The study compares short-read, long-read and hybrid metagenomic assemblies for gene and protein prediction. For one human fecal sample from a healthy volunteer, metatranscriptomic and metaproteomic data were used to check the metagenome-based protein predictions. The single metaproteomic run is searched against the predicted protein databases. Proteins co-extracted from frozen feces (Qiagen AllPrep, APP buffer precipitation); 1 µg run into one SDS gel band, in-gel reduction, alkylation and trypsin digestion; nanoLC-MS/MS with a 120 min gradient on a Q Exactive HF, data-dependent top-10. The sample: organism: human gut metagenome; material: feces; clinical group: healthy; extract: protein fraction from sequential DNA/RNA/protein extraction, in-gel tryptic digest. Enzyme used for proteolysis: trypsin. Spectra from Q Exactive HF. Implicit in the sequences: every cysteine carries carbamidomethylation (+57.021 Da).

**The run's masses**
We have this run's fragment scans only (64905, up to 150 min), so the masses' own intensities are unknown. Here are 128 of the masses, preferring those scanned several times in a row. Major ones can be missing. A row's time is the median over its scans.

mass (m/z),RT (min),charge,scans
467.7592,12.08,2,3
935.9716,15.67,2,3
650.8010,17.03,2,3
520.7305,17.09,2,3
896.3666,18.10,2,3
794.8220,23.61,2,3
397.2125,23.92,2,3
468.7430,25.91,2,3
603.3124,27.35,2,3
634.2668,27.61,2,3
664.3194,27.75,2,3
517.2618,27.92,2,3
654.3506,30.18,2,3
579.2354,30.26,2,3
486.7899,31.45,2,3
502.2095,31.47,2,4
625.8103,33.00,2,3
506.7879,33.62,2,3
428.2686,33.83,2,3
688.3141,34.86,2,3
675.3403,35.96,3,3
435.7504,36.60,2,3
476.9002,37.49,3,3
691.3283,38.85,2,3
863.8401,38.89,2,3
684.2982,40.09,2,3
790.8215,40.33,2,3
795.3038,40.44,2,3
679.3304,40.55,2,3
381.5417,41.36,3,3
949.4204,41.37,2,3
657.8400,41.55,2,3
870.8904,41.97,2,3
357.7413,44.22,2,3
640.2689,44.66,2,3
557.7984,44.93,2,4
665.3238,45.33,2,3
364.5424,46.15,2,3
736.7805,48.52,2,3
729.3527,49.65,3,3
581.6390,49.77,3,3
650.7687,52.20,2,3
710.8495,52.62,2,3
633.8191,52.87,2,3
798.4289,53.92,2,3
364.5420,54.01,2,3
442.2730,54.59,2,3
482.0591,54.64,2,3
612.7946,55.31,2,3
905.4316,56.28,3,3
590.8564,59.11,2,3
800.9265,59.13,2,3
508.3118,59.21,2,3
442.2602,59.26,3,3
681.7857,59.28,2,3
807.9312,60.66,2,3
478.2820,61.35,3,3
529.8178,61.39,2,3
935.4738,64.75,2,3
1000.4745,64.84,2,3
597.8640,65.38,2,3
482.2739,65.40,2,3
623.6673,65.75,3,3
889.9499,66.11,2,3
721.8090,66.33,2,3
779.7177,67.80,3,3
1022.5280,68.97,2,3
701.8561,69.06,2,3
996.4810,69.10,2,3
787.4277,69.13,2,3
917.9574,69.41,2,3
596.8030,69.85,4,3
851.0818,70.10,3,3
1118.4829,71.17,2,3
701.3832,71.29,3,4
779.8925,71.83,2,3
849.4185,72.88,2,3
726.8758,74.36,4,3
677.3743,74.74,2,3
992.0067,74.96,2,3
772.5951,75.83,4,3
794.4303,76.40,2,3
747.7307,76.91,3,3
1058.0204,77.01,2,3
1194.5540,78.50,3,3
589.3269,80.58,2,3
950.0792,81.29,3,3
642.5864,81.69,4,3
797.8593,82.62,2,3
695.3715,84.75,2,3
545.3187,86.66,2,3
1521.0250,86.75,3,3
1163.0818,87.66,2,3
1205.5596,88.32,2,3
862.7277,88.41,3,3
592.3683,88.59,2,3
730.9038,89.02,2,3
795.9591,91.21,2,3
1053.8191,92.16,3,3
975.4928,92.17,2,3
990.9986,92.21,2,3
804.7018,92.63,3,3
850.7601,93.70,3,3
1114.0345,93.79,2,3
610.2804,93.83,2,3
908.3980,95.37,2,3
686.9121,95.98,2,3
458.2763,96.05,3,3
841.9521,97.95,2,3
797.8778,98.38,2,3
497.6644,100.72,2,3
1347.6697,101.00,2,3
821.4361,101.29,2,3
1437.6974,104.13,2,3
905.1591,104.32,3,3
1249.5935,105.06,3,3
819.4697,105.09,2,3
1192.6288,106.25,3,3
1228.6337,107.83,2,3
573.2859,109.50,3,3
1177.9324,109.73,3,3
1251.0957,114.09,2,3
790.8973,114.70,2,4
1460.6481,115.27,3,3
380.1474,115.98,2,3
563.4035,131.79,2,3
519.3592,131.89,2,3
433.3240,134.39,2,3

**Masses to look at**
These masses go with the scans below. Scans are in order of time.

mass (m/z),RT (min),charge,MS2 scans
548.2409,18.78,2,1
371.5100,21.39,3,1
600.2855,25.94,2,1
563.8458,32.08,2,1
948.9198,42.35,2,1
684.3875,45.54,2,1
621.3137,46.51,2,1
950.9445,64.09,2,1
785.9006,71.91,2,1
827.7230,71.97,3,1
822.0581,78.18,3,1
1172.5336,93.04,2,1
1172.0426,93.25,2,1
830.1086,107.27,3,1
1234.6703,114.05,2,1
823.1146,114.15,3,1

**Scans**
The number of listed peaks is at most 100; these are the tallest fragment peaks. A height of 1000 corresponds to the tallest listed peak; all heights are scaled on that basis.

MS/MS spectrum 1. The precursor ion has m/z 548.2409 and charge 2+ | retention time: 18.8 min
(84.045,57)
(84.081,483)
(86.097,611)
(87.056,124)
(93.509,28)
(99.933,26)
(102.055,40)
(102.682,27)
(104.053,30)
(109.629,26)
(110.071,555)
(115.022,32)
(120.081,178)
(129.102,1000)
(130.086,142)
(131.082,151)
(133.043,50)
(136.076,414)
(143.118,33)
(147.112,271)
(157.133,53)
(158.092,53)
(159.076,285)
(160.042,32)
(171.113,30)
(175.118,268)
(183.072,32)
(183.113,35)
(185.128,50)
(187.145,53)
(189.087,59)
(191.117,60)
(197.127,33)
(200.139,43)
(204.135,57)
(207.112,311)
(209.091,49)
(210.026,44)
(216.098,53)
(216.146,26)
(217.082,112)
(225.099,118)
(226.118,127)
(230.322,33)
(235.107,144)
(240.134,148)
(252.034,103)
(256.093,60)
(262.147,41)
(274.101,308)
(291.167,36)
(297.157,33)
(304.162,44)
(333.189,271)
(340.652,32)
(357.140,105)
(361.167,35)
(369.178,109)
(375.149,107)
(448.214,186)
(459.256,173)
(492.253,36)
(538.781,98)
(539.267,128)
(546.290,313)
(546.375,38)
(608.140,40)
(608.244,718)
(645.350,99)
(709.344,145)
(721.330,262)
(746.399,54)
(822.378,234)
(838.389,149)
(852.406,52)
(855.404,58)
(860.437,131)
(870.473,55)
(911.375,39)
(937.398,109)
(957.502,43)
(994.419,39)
Interpreted peaks: 175.12 y1 +R | 262.15 y2 +S | 333.19 y3 +A | 448.21 y4 +D | 608.24 y5 +C | 721.33 y6 +L | 361.17 y6^2 | 822.38 y7 +T | 937.40 y8 +D | 994.42 y9 +G | 159.08 b2 +TG | 274.10 b3 +D | 375.15 b4 +T | 158.09 y1-NH3 | 256.09 b3-H2O | 357.14 b4-H2O | 131.08 a2 | 86.10 L/I immonium | 133.04 C(cam) immonium
Top candidate: TGDTLCDASR
How sure: 99%

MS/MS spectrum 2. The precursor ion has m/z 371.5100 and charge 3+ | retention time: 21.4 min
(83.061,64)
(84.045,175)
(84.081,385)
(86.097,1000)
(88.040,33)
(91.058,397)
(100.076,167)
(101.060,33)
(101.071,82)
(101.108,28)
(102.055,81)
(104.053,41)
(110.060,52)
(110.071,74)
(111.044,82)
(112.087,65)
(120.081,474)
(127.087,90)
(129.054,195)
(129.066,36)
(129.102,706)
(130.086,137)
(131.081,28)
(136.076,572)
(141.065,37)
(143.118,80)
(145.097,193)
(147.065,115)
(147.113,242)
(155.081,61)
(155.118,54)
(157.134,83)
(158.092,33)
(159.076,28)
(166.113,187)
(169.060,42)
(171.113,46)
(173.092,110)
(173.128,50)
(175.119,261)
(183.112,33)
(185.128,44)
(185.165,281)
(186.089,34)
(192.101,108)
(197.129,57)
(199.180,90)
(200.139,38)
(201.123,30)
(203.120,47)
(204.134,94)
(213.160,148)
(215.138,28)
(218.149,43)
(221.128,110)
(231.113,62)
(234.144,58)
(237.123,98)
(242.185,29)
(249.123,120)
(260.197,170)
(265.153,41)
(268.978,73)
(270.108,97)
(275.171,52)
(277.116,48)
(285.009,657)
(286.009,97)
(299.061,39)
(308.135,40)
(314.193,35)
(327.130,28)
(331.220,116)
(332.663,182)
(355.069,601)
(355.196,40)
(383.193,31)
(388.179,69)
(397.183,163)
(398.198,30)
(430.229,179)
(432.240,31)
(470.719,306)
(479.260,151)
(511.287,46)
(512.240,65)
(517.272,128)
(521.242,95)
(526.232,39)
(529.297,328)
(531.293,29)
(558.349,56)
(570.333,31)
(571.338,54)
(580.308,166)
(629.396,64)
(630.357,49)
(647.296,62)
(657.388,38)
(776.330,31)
Interpreted peaks: 175.12 y1 +R | 331.22 y2 +R | 166.11 y2^2 | 332.66 y5^2 +SMD | 397.18 y6^2 +E | 470.72 y7^2 +F | 521.24 y8^2 +T | 173.09 b2 +AT | 158.09 y1-NH3 | 314.19 y2-NH3 | 647.30 y5-NH3 | 776.33 y6-NH3 | 388.18 y6-H2O^2 | 512.24 y8-H2O^2 | 155.08 b2-H2O | 145.10 a2 | 84.05 E-H2O immonium | 88.04 D immonium | 102.06 E immonium | 104.05 M immonium | 112.09 R-NH3 immonium | 120.08 F immonium
Top candidate: ATFESMDRR
How sure: 99%

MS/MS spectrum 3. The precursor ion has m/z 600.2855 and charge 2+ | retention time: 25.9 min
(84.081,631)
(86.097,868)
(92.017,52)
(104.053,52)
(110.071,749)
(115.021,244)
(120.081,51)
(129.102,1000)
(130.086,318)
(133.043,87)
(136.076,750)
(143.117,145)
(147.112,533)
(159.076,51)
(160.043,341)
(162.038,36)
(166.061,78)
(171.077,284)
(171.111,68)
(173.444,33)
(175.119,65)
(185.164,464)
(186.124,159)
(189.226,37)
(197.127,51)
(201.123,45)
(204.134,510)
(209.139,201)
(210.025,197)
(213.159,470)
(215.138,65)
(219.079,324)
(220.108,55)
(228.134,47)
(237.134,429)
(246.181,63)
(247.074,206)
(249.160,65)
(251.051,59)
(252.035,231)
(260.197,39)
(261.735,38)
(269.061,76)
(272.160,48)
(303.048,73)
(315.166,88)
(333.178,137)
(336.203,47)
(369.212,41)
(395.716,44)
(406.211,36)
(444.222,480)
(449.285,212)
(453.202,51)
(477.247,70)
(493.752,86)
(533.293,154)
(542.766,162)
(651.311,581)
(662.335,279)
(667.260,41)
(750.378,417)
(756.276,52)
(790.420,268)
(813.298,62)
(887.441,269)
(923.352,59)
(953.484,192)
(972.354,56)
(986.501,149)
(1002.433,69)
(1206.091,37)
Interpreted peaks: 147.11 y1 +K | 204.13 y2 +G | 333.18 y3 +E | 533.29 y5 +SI | 662.34 y6 +E | 790.42 y7 +K | 395.72 y7^2 | 953.48 y8 +Y | 477.25 y8^2 | 542.77 y9^2 +M | 247.07 b2 +DM | 129.10 y1-H2O | 130.09 y1-NH3 | 186.12 y2-H2O | 315.17 y3-H2O | 219.08 a2 | 84.08 K-NH3 immonium | 86.10 L/I immonium | 104.05 M immonium | 136.08 Y immonium
Top candidate: DMYKESIEGK
How sure: 99%

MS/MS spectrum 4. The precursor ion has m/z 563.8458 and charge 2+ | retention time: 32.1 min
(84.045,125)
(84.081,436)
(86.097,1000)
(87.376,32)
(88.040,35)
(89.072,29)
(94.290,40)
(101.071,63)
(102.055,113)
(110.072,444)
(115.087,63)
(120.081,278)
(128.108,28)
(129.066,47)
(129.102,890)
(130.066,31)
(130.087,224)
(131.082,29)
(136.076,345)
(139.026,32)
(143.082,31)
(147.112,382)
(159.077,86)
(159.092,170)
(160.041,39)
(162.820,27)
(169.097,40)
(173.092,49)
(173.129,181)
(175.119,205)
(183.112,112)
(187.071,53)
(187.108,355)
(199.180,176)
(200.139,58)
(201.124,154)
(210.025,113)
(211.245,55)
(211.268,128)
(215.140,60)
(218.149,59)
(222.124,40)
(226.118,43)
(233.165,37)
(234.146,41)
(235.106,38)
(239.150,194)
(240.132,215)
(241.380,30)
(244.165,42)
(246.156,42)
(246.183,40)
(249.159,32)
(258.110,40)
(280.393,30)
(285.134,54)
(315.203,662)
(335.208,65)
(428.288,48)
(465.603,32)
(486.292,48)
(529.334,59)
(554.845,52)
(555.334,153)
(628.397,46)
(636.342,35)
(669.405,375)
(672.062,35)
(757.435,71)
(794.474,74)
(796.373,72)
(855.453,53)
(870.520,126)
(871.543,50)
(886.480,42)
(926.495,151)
Interpreted peaks: 147.11 y1 +K | 218.15 y2 +A | 315.20 y3 +P | 428.29 y4 +I | 529.33 y5 +T | 628.40 y6 +V | 757.44 y7 +E | 870.52 y8 +I | 129.10 y1-H2O | 130.09 y1-NH3 | 200.14 y2-H2O | 201.12 y2-NH3 | 239.15 b2-H2O | 240.13 b2-NH3 | 794.47 b7-H2O | 101.07 a1 | 554.85 parent-H2O^2 | 555.33 parent-NH3^2 | 84.05 E-H2O immonium | 84.08 K-NH3 immonium | 86.10 L/I immonium | 102.06 E immonium
Top candidate: QKIEVTIPAK
How sure: 99%

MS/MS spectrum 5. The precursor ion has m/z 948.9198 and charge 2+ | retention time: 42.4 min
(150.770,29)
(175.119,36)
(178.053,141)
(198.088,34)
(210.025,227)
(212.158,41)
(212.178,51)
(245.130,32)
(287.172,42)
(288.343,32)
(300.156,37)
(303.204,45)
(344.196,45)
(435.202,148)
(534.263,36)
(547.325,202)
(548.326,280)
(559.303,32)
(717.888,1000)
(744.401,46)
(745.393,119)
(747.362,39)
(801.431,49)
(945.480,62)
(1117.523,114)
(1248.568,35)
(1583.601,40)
Interpreted peaks: 435.20 y3 +CQK | 534.26 y4 +V | 744.40 y6 +PL | 801.43 y7 +G | 945.48 y9 +SG | 1117.52 y11 +GD | 1248.57 y12 +M | 198.09 b3-H2O
Top candidate: ASGVSSCMGDSGGPLVCQK
How sure: 90%

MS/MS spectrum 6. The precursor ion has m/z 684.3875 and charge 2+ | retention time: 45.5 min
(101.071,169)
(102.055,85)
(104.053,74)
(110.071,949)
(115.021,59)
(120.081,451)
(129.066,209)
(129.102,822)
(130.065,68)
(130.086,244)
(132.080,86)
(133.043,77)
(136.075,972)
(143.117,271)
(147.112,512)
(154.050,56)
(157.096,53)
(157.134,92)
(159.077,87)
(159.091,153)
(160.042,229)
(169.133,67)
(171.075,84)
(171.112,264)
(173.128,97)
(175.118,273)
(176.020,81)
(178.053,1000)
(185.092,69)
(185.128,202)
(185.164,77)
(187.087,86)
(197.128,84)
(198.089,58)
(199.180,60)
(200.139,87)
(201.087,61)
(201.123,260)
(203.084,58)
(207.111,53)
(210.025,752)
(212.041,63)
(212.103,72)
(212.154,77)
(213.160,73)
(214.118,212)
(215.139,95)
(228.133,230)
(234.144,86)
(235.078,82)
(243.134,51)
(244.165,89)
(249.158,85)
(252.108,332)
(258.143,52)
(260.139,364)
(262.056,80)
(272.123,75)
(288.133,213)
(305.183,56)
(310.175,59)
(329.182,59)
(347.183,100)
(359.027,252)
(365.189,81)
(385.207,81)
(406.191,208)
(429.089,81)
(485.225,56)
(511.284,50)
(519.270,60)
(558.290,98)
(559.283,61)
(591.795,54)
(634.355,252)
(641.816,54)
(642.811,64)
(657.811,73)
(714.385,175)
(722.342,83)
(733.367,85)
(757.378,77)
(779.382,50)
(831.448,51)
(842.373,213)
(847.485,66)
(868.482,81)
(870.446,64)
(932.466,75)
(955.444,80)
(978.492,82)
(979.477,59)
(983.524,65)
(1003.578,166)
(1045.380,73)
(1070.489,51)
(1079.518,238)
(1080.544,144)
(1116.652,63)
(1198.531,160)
Interpreted peaks: 147.11 y1 +K | 234.14 y2 +S | 305.18 y3 +A | 847.49 y8 | 1003.58 y10 +GV | 1116.65 y11 +L | 252.11 b2 +HN | 365.19 b3 +L | 129.10 y1-H2O | 130.09 y1-NH3 | 235.08 b2-NH3 | 347.18 b3-H2O | 101.07 Q immonium | 110.07 H immonium
Top candidate: HNLGVTLLQSASK
How sure: 99%

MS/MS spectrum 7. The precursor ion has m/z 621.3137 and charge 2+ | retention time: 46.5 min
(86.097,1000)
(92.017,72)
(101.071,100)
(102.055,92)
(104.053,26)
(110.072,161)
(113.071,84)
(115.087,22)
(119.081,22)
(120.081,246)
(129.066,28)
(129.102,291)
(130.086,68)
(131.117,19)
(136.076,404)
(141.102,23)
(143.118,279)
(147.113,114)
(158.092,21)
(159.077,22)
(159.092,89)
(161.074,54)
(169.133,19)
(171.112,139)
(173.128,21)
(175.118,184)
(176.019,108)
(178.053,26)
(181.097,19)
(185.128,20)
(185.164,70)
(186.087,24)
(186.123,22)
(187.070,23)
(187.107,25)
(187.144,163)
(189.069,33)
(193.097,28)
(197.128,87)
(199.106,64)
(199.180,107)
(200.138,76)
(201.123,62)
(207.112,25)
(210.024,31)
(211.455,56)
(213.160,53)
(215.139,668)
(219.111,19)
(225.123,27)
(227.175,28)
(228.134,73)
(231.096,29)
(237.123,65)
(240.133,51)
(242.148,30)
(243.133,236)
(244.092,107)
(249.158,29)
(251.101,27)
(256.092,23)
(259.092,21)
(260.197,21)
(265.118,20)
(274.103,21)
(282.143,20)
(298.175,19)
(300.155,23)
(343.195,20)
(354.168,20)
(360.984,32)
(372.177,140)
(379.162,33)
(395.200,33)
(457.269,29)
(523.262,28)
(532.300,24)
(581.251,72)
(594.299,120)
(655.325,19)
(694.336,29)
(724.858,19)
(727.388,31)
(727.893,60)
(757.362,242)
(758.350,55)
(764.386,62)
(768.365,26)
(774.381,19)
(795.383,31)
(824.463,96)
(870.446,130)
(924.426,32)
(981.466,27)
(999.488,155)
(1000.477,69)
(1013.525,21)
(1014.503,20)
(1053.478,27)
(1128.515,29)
Interpreted peaks: 175.12 y1 +R | 395.20 y3 +YG | 523.26 y4 +Q | 594.30 y5 +A | 757.36 y6 +Y | 870.45 y7 +I | 999.49 y8 +E | 243.13 b2 +LE | 372.18 b3 +E | 158.09 y1-NH3 | 225.12 b2-H2O | 354.17 b3-H2O | 215.14 a2 | 231.10 int EE-CO | 259.09 int EE | 86.10 L/I immonium | 101.07 Q immonium | 102.06 E immonium | 136.08 Y immonium
Top candidate: LEEIYAQYGR
How sure: 99%

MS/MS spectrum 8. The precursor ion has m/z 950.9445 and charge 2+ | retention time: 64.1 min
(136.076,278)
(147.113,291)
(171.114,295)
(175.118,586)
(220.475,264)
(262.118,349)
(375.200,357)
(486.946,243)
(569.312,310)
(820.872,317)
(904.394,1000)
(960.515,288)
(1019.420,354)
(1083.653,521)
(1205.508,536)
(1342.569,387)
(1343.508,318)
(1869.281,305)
Interpreted peaks: 175.12 y1 +R | 904.39 y8 | 1019.42 y9 +D | 1205.51 y10 +W | 1342.57 y11 +H | 262.12 b3 +GGF | 375.20 b4 +I
Top candidate: GGFILAHWDGTPETEDR
How sure: 90%

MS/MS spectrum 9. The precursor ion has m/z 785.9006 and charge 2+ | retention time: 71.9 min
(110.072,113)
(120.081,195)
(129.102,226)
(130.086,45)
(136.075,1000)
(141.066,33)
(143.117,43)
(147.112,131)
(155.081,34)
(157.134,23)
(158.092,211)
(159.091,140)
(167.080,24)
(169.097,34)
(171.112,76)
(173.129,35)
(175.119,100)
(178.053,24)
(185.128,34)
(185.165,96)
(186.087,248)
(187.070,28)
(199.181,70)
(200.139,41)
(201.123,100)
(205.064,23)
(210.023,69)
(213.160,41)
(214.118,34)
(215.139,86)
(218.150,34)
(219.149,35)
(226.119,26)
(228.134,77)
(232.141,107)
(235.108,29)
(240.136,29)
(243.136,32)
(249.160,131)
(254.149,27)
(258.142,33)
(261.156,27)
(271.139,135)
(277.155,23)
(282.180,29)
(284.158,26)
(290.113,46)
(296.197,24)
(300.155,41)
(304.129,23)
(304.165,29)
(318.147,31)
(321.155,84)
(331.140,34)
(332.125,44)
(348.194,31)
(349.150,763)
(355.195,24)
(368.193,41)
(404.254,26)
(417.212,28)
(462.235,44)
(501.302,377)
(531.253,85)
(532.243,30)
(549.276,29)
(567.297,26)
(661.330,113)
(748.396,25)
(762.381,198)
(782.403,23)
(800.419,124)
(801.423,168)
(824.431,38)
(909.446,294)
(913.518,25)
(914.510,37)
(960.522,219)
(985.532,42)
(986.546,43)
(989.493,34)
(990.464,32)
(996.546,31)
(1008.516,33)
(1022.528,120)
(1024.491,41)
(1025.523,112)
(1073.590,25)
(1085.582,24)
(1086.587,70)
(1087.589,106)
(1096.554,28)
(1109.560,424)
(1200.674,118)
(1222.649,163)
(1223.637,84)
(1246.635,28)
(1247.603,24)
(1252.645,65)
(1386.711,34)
Interpreted peaks: 147.11 y1 +K | 218.15 y2 +A | 404.25 y4 +SV | 501.30 y5 +P | 661.33 y6 +C | 762.38 y7 +T | 909.45 y8 +F | 1022.53 y9 +I | 1109.56 y10 +S | 1222.65 y11 +I | 186.09 b2 +NA | 349.15 b3 +Y | 462.24 b4 +I | 129.10 y1-H2O | 130.09 y1-NH3 | 200.14 y2-H2O | 201.12 y2-NH3 | 331.14 b3-H2O | 332.13 b3-NH3 | 531.25 b5-H2O | 532.24 b5-NH3 | 158.09 a2 | 321.16 a3 | 143.12 int VA-CO | 171.11 int VA | 235.11 int AY | 240.14 int SVA-H2O | 249.16 int YI-CO | 258.14 int SVA | 277.16 int YI | 284.16 int PSV | 348.19 int AYI | 355.20 int PSVA | 120.08 F immonium | 136.08 Y immonium
Top candidate: NAYISIFTCPSVAK
How sure: 99%

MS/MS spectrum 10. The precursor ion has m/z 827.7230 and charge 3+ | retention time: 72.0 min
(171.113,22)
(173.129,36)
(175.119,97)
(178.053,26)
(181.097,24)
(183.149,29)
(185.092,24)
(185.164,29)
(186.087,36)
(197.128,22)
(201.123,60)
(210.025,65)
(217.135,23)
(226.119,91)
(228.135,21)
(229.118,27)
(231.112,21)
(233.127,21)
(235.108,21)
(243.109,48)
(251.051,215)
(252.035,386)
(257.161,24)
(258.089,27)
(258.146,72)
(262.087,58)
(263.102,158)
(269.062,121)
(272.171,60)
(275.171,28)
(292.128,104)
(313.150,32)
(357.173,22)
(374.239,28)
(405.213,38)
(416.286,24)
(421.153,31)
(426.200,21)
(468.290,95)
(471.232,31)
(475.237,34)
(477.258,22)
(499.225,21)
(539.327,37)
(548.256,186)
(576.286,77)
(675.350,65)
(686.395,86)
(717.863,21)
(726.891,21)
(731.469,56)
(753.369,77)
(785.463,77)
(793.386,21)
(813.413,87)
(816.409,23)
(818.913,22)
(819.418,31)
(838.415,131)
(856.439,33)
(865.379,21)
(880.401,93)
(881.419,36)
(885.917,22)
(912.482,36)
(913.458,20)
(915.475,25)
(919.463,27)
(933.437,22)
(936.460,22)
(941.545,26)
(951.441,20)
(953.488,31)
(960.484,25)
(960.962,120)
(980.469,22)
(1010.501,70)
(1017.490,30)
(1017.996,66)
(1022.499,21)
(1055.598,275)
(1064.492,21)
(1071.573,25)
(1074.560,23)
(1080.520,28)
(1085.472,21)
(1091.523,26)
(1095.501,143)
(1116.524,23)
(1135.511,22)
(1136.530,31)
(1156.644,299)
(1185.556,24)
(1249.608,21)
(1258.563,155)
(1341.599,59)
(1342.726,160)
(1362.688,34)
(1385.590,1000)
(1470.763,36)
Interpreted peaks: 275.17 y2 +QK | 374.24 y3 +V | 813.41 y6 +EYF | 912.48 y7 +V | 960.96 y16^2 | 186.09 b2 +GQ | 257.16 y2-H2O | 258.15 y2-NH3
Top candidate: GQNM[Oxidation]LGYRPYADDAVEYFVQK at M+1
How sure: 70%
Alternatives: GQN[Deamidated]M[Oxidation]LGYRPYADDAVEYFVQK, probability 15%
The extra dalton could be deamidation or an isotope peak.

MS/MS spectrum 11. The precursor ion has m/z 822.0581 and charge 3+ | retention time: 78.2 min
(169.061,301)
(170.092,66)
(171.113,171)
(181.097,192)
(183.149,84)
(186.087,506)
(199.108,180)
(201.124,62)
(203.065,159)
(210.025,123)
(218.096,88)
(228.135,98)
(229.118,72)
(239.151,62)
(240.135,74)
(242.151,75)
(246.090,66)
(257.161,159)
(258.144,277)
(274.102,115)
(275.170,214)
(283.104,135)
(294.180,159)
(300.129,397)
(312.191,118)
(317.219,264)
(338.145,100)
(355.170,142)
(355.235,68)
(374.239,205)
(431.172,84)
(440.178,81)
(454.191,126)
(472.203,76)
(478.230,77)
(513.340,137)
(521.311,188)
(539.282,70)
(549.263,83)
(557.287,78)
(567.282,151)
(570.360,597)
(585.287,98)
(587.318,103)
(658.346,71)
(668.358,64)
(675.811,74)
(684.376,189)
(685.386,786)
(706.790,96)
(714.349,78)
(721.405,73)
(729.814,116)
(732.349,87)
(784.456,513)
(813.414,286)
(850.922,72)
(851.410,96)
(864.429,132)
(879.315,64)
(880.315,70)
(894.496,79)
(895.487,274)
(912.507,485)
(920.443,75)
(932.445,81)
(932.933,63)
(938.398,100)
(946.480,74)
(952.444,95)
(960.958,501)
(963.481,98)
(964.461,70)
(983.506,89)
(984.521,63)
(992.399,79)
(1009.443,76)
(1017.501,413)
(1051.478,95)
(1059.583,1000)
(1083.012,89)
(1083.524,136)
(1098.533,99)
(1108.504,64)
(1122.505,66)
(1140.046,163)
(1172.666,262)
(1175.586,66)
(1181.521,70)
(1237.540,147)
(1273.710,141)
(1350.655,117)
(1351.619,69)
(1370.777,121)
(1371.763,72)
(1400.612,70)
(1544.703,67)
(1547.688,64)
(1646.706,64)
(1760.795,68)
Interpreted peaks: 275.17 y2 +QK | 374.24 y3 +V | 521.31 y4 +F | 684.38 y5 +Y | 813.41 y6 +E | 983.51 y8 +AV | 1098.53 y9 +D | 1544.70 y13 | 850.92 y14^2 +R | 932.45 y15^2 +Y | 960.96 y16^2 +G | 1083.01 y18^2 +ML | 1140.05 y19^2 +N | 186.09 b2 +GQ | 300.13 b3 +N | 431.17 b4 +M | 920.44 b8 | 1017.50 b9 +P | 257.16 y2-H2O | 258.14 y2-NH3 | 952.44 y16-NH3^2 | 169.06 b2-NH3 | 283.10 b3-NH3 | 440.18 int EYF
Top candidate: GQNMLGYRPYADDAVEYFVQK
How sure: 99%

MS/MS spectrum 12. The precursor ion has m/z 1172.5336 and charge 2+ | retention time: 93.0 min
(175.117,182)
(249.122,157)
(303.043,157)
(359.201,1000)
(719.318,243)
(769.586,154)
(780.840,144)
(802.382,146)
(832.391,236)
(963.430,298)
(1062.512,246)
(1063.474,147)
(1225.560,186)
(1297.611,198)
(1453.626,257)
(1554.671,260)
Interpreted peaks: 175.12 y1 +R | 359.20 y3 +PS | 832.39 y7 | 963.43 y8 +M | 1225.56 y10 +YV | 249.12 a2
Top candidate: EFLGN[Deamidated]DLTNNYVMLMNDPSR
How sure: 75%
Alternatives: EFLGNDLTNNYVMLMNDPSR at M+1, probability 10%
The extra dalton could be deamidation or an isotope peak.

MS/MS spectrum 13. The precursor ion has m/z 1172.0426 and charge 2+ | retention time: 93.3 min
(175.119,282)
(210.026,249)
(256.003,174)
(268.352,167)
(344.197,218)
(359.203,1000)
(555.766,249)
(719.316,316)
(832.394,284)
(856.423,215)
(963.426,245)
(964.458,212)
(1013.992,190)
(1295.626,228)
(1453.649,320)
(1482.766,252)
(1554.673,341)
Interpreted peaks: 175.12 y1 +R | 359.20 y3 +PS | 719.32 y6 +MND | 832.39 y7 +L | 963.43 y8 +M | 1453.65 y12 | 1554.67 y13 +T | 344.20 int VML
Top candidate: EFLGNDLTNNYVMLMNDPSR
How sure: 90%

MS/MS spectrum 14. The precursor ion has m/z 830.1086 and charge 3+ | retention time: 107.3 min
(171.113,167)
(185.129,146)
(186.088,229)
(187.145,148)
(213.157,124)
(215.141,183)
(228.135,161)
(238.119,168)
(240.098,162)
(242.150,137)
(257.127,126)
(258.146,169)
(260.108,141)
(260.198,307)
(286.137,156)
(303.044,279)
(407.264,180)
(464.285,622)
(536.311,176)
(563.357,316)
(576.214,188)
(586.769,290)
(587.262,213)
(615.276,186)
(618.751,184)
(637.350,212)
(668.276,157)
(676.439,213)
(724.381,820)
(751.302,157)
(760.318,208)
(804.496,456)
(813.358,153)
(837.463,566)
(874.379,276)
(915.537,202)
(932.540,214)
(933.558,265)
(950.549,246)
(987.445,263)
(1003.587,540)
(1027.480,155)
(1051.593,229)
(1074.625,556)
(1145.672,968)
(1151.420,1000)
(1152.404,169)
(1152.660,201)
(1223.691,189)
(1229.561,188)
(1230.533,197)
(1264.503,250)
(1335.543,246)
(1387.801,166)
Interpreted peaks: 260.20 y2 +LK | 407.26 y3 +F | 464.29 y4 +G | 563.36 y5 +V | 676.44 y6 +I | 804.50 y7 +Q | 932.54 y8 +Q | 1003.59 y9 +A | 1074.63 y10 +A | 1145.67 y11 +A | 260.11 b3 +MGA | 760.32 b8 | 874.38 b9 +N | 987.45 b10 +I | 1229.56 b13 +NAG | 915.54 y8-NH3 | 242.15 int AGI
Top candidate: MGAQTAEANINAGIAAAQQIVGFLK at M+1
How sure: 98%

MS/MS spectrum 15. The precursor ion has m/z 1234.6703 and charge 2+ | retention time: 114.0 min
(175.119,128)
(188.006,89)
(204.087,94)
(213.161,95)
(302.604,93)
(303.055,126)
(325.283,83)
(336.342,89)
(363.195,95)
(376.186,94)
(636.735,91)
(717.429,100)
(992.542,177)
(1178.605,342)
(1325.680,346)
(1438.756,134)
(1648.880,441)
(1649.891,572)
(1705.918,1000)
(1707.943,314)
Interpreted peaks: 175.12 y1 +R | 363.20 y3 +ST | 717.43 y6 +LQL | 992.54 y8 +QF | 1178.61 y10 +AD | 1325.68 y11 +F | 1438.76 y12 +L | 1648.88 y14 +PL | 1705.92 y15 +G | 213.16 b2 +VL | 376.19 int LFD | 1649.89 y14+i
Top candidate: VLFDSSIGPLLFADQFLQLSTR at M+1
How sure: 90%

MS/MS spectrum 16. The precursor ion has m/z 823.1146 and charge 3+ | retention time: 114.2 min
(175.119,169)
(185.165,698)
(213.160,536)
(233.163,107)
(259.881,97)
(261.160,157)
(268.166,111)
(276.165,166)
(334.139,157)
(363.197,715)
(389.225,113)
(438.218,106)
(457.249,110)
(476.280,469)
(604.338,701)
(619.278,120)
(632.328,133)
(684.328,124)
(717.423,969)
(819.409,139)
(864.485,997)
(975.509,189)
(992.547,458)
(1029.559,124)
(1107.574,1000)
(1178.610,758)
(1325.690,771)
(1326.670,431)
Interpreted peaks: 175.12 y1 +R | 276.17 y2 +T | 363.20 y3 +S | 476.28 y4 +L | 604.34 y5 +Q | 717.42 y6 +L | 864.49 y7 +F | 992.55 y8 +Q | 1107.57 y9 +D | 1178.61 y10 +A | 1325.69 y11 +F | 213.16 b2 +VL | 1029.56 b10 | 185.17 a2 | 233.16 int LF-CO | 261.16 int LF | 268.17 int IGP | 334.14 int FAD
Top candidate: VLFDSSIGPLLFADQFLQLSTR
How sure: 99%

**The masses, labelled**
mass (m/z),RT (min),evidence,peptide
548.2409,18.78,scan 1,TGDTLCDASR
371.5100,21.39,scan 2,ATFESMDRR
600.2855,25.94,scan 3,DMYKESIEGK
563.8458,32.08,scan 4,QKIEVTIPAK
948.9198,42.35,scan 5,ASGVSSCMGDSGGPLVCQK
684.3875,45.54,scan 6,HNLGVTLLQSASK
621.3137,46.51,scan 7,LEEIYAQYGR
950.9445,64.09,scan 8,GGFILAHWDGTPETEDR
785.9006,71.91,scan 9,NAYISIFTCPSVAK
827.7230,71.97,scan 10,GQNM[Oxidation]LGYRPYADDAVEYFVQK at M+1 (uncertain)
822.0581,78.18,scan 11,GQNMLGYRPYADDAVEYFVQK
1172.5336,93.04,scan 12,EFLGN[Deamidated]DLTNNYVMLMNDPSR (uncertain)
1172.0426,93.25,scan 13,EFLGNDLTNNYVMLMNDPSR
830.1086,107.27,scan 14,MGAQTAEANINAGIAAAQQIVGFLK at M+1
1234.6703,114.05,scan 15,VLFDSSIGPLLFADQFLQLSTR at M+1
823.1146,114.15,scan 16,VLFDSSIGPLLFADQFLQLSTR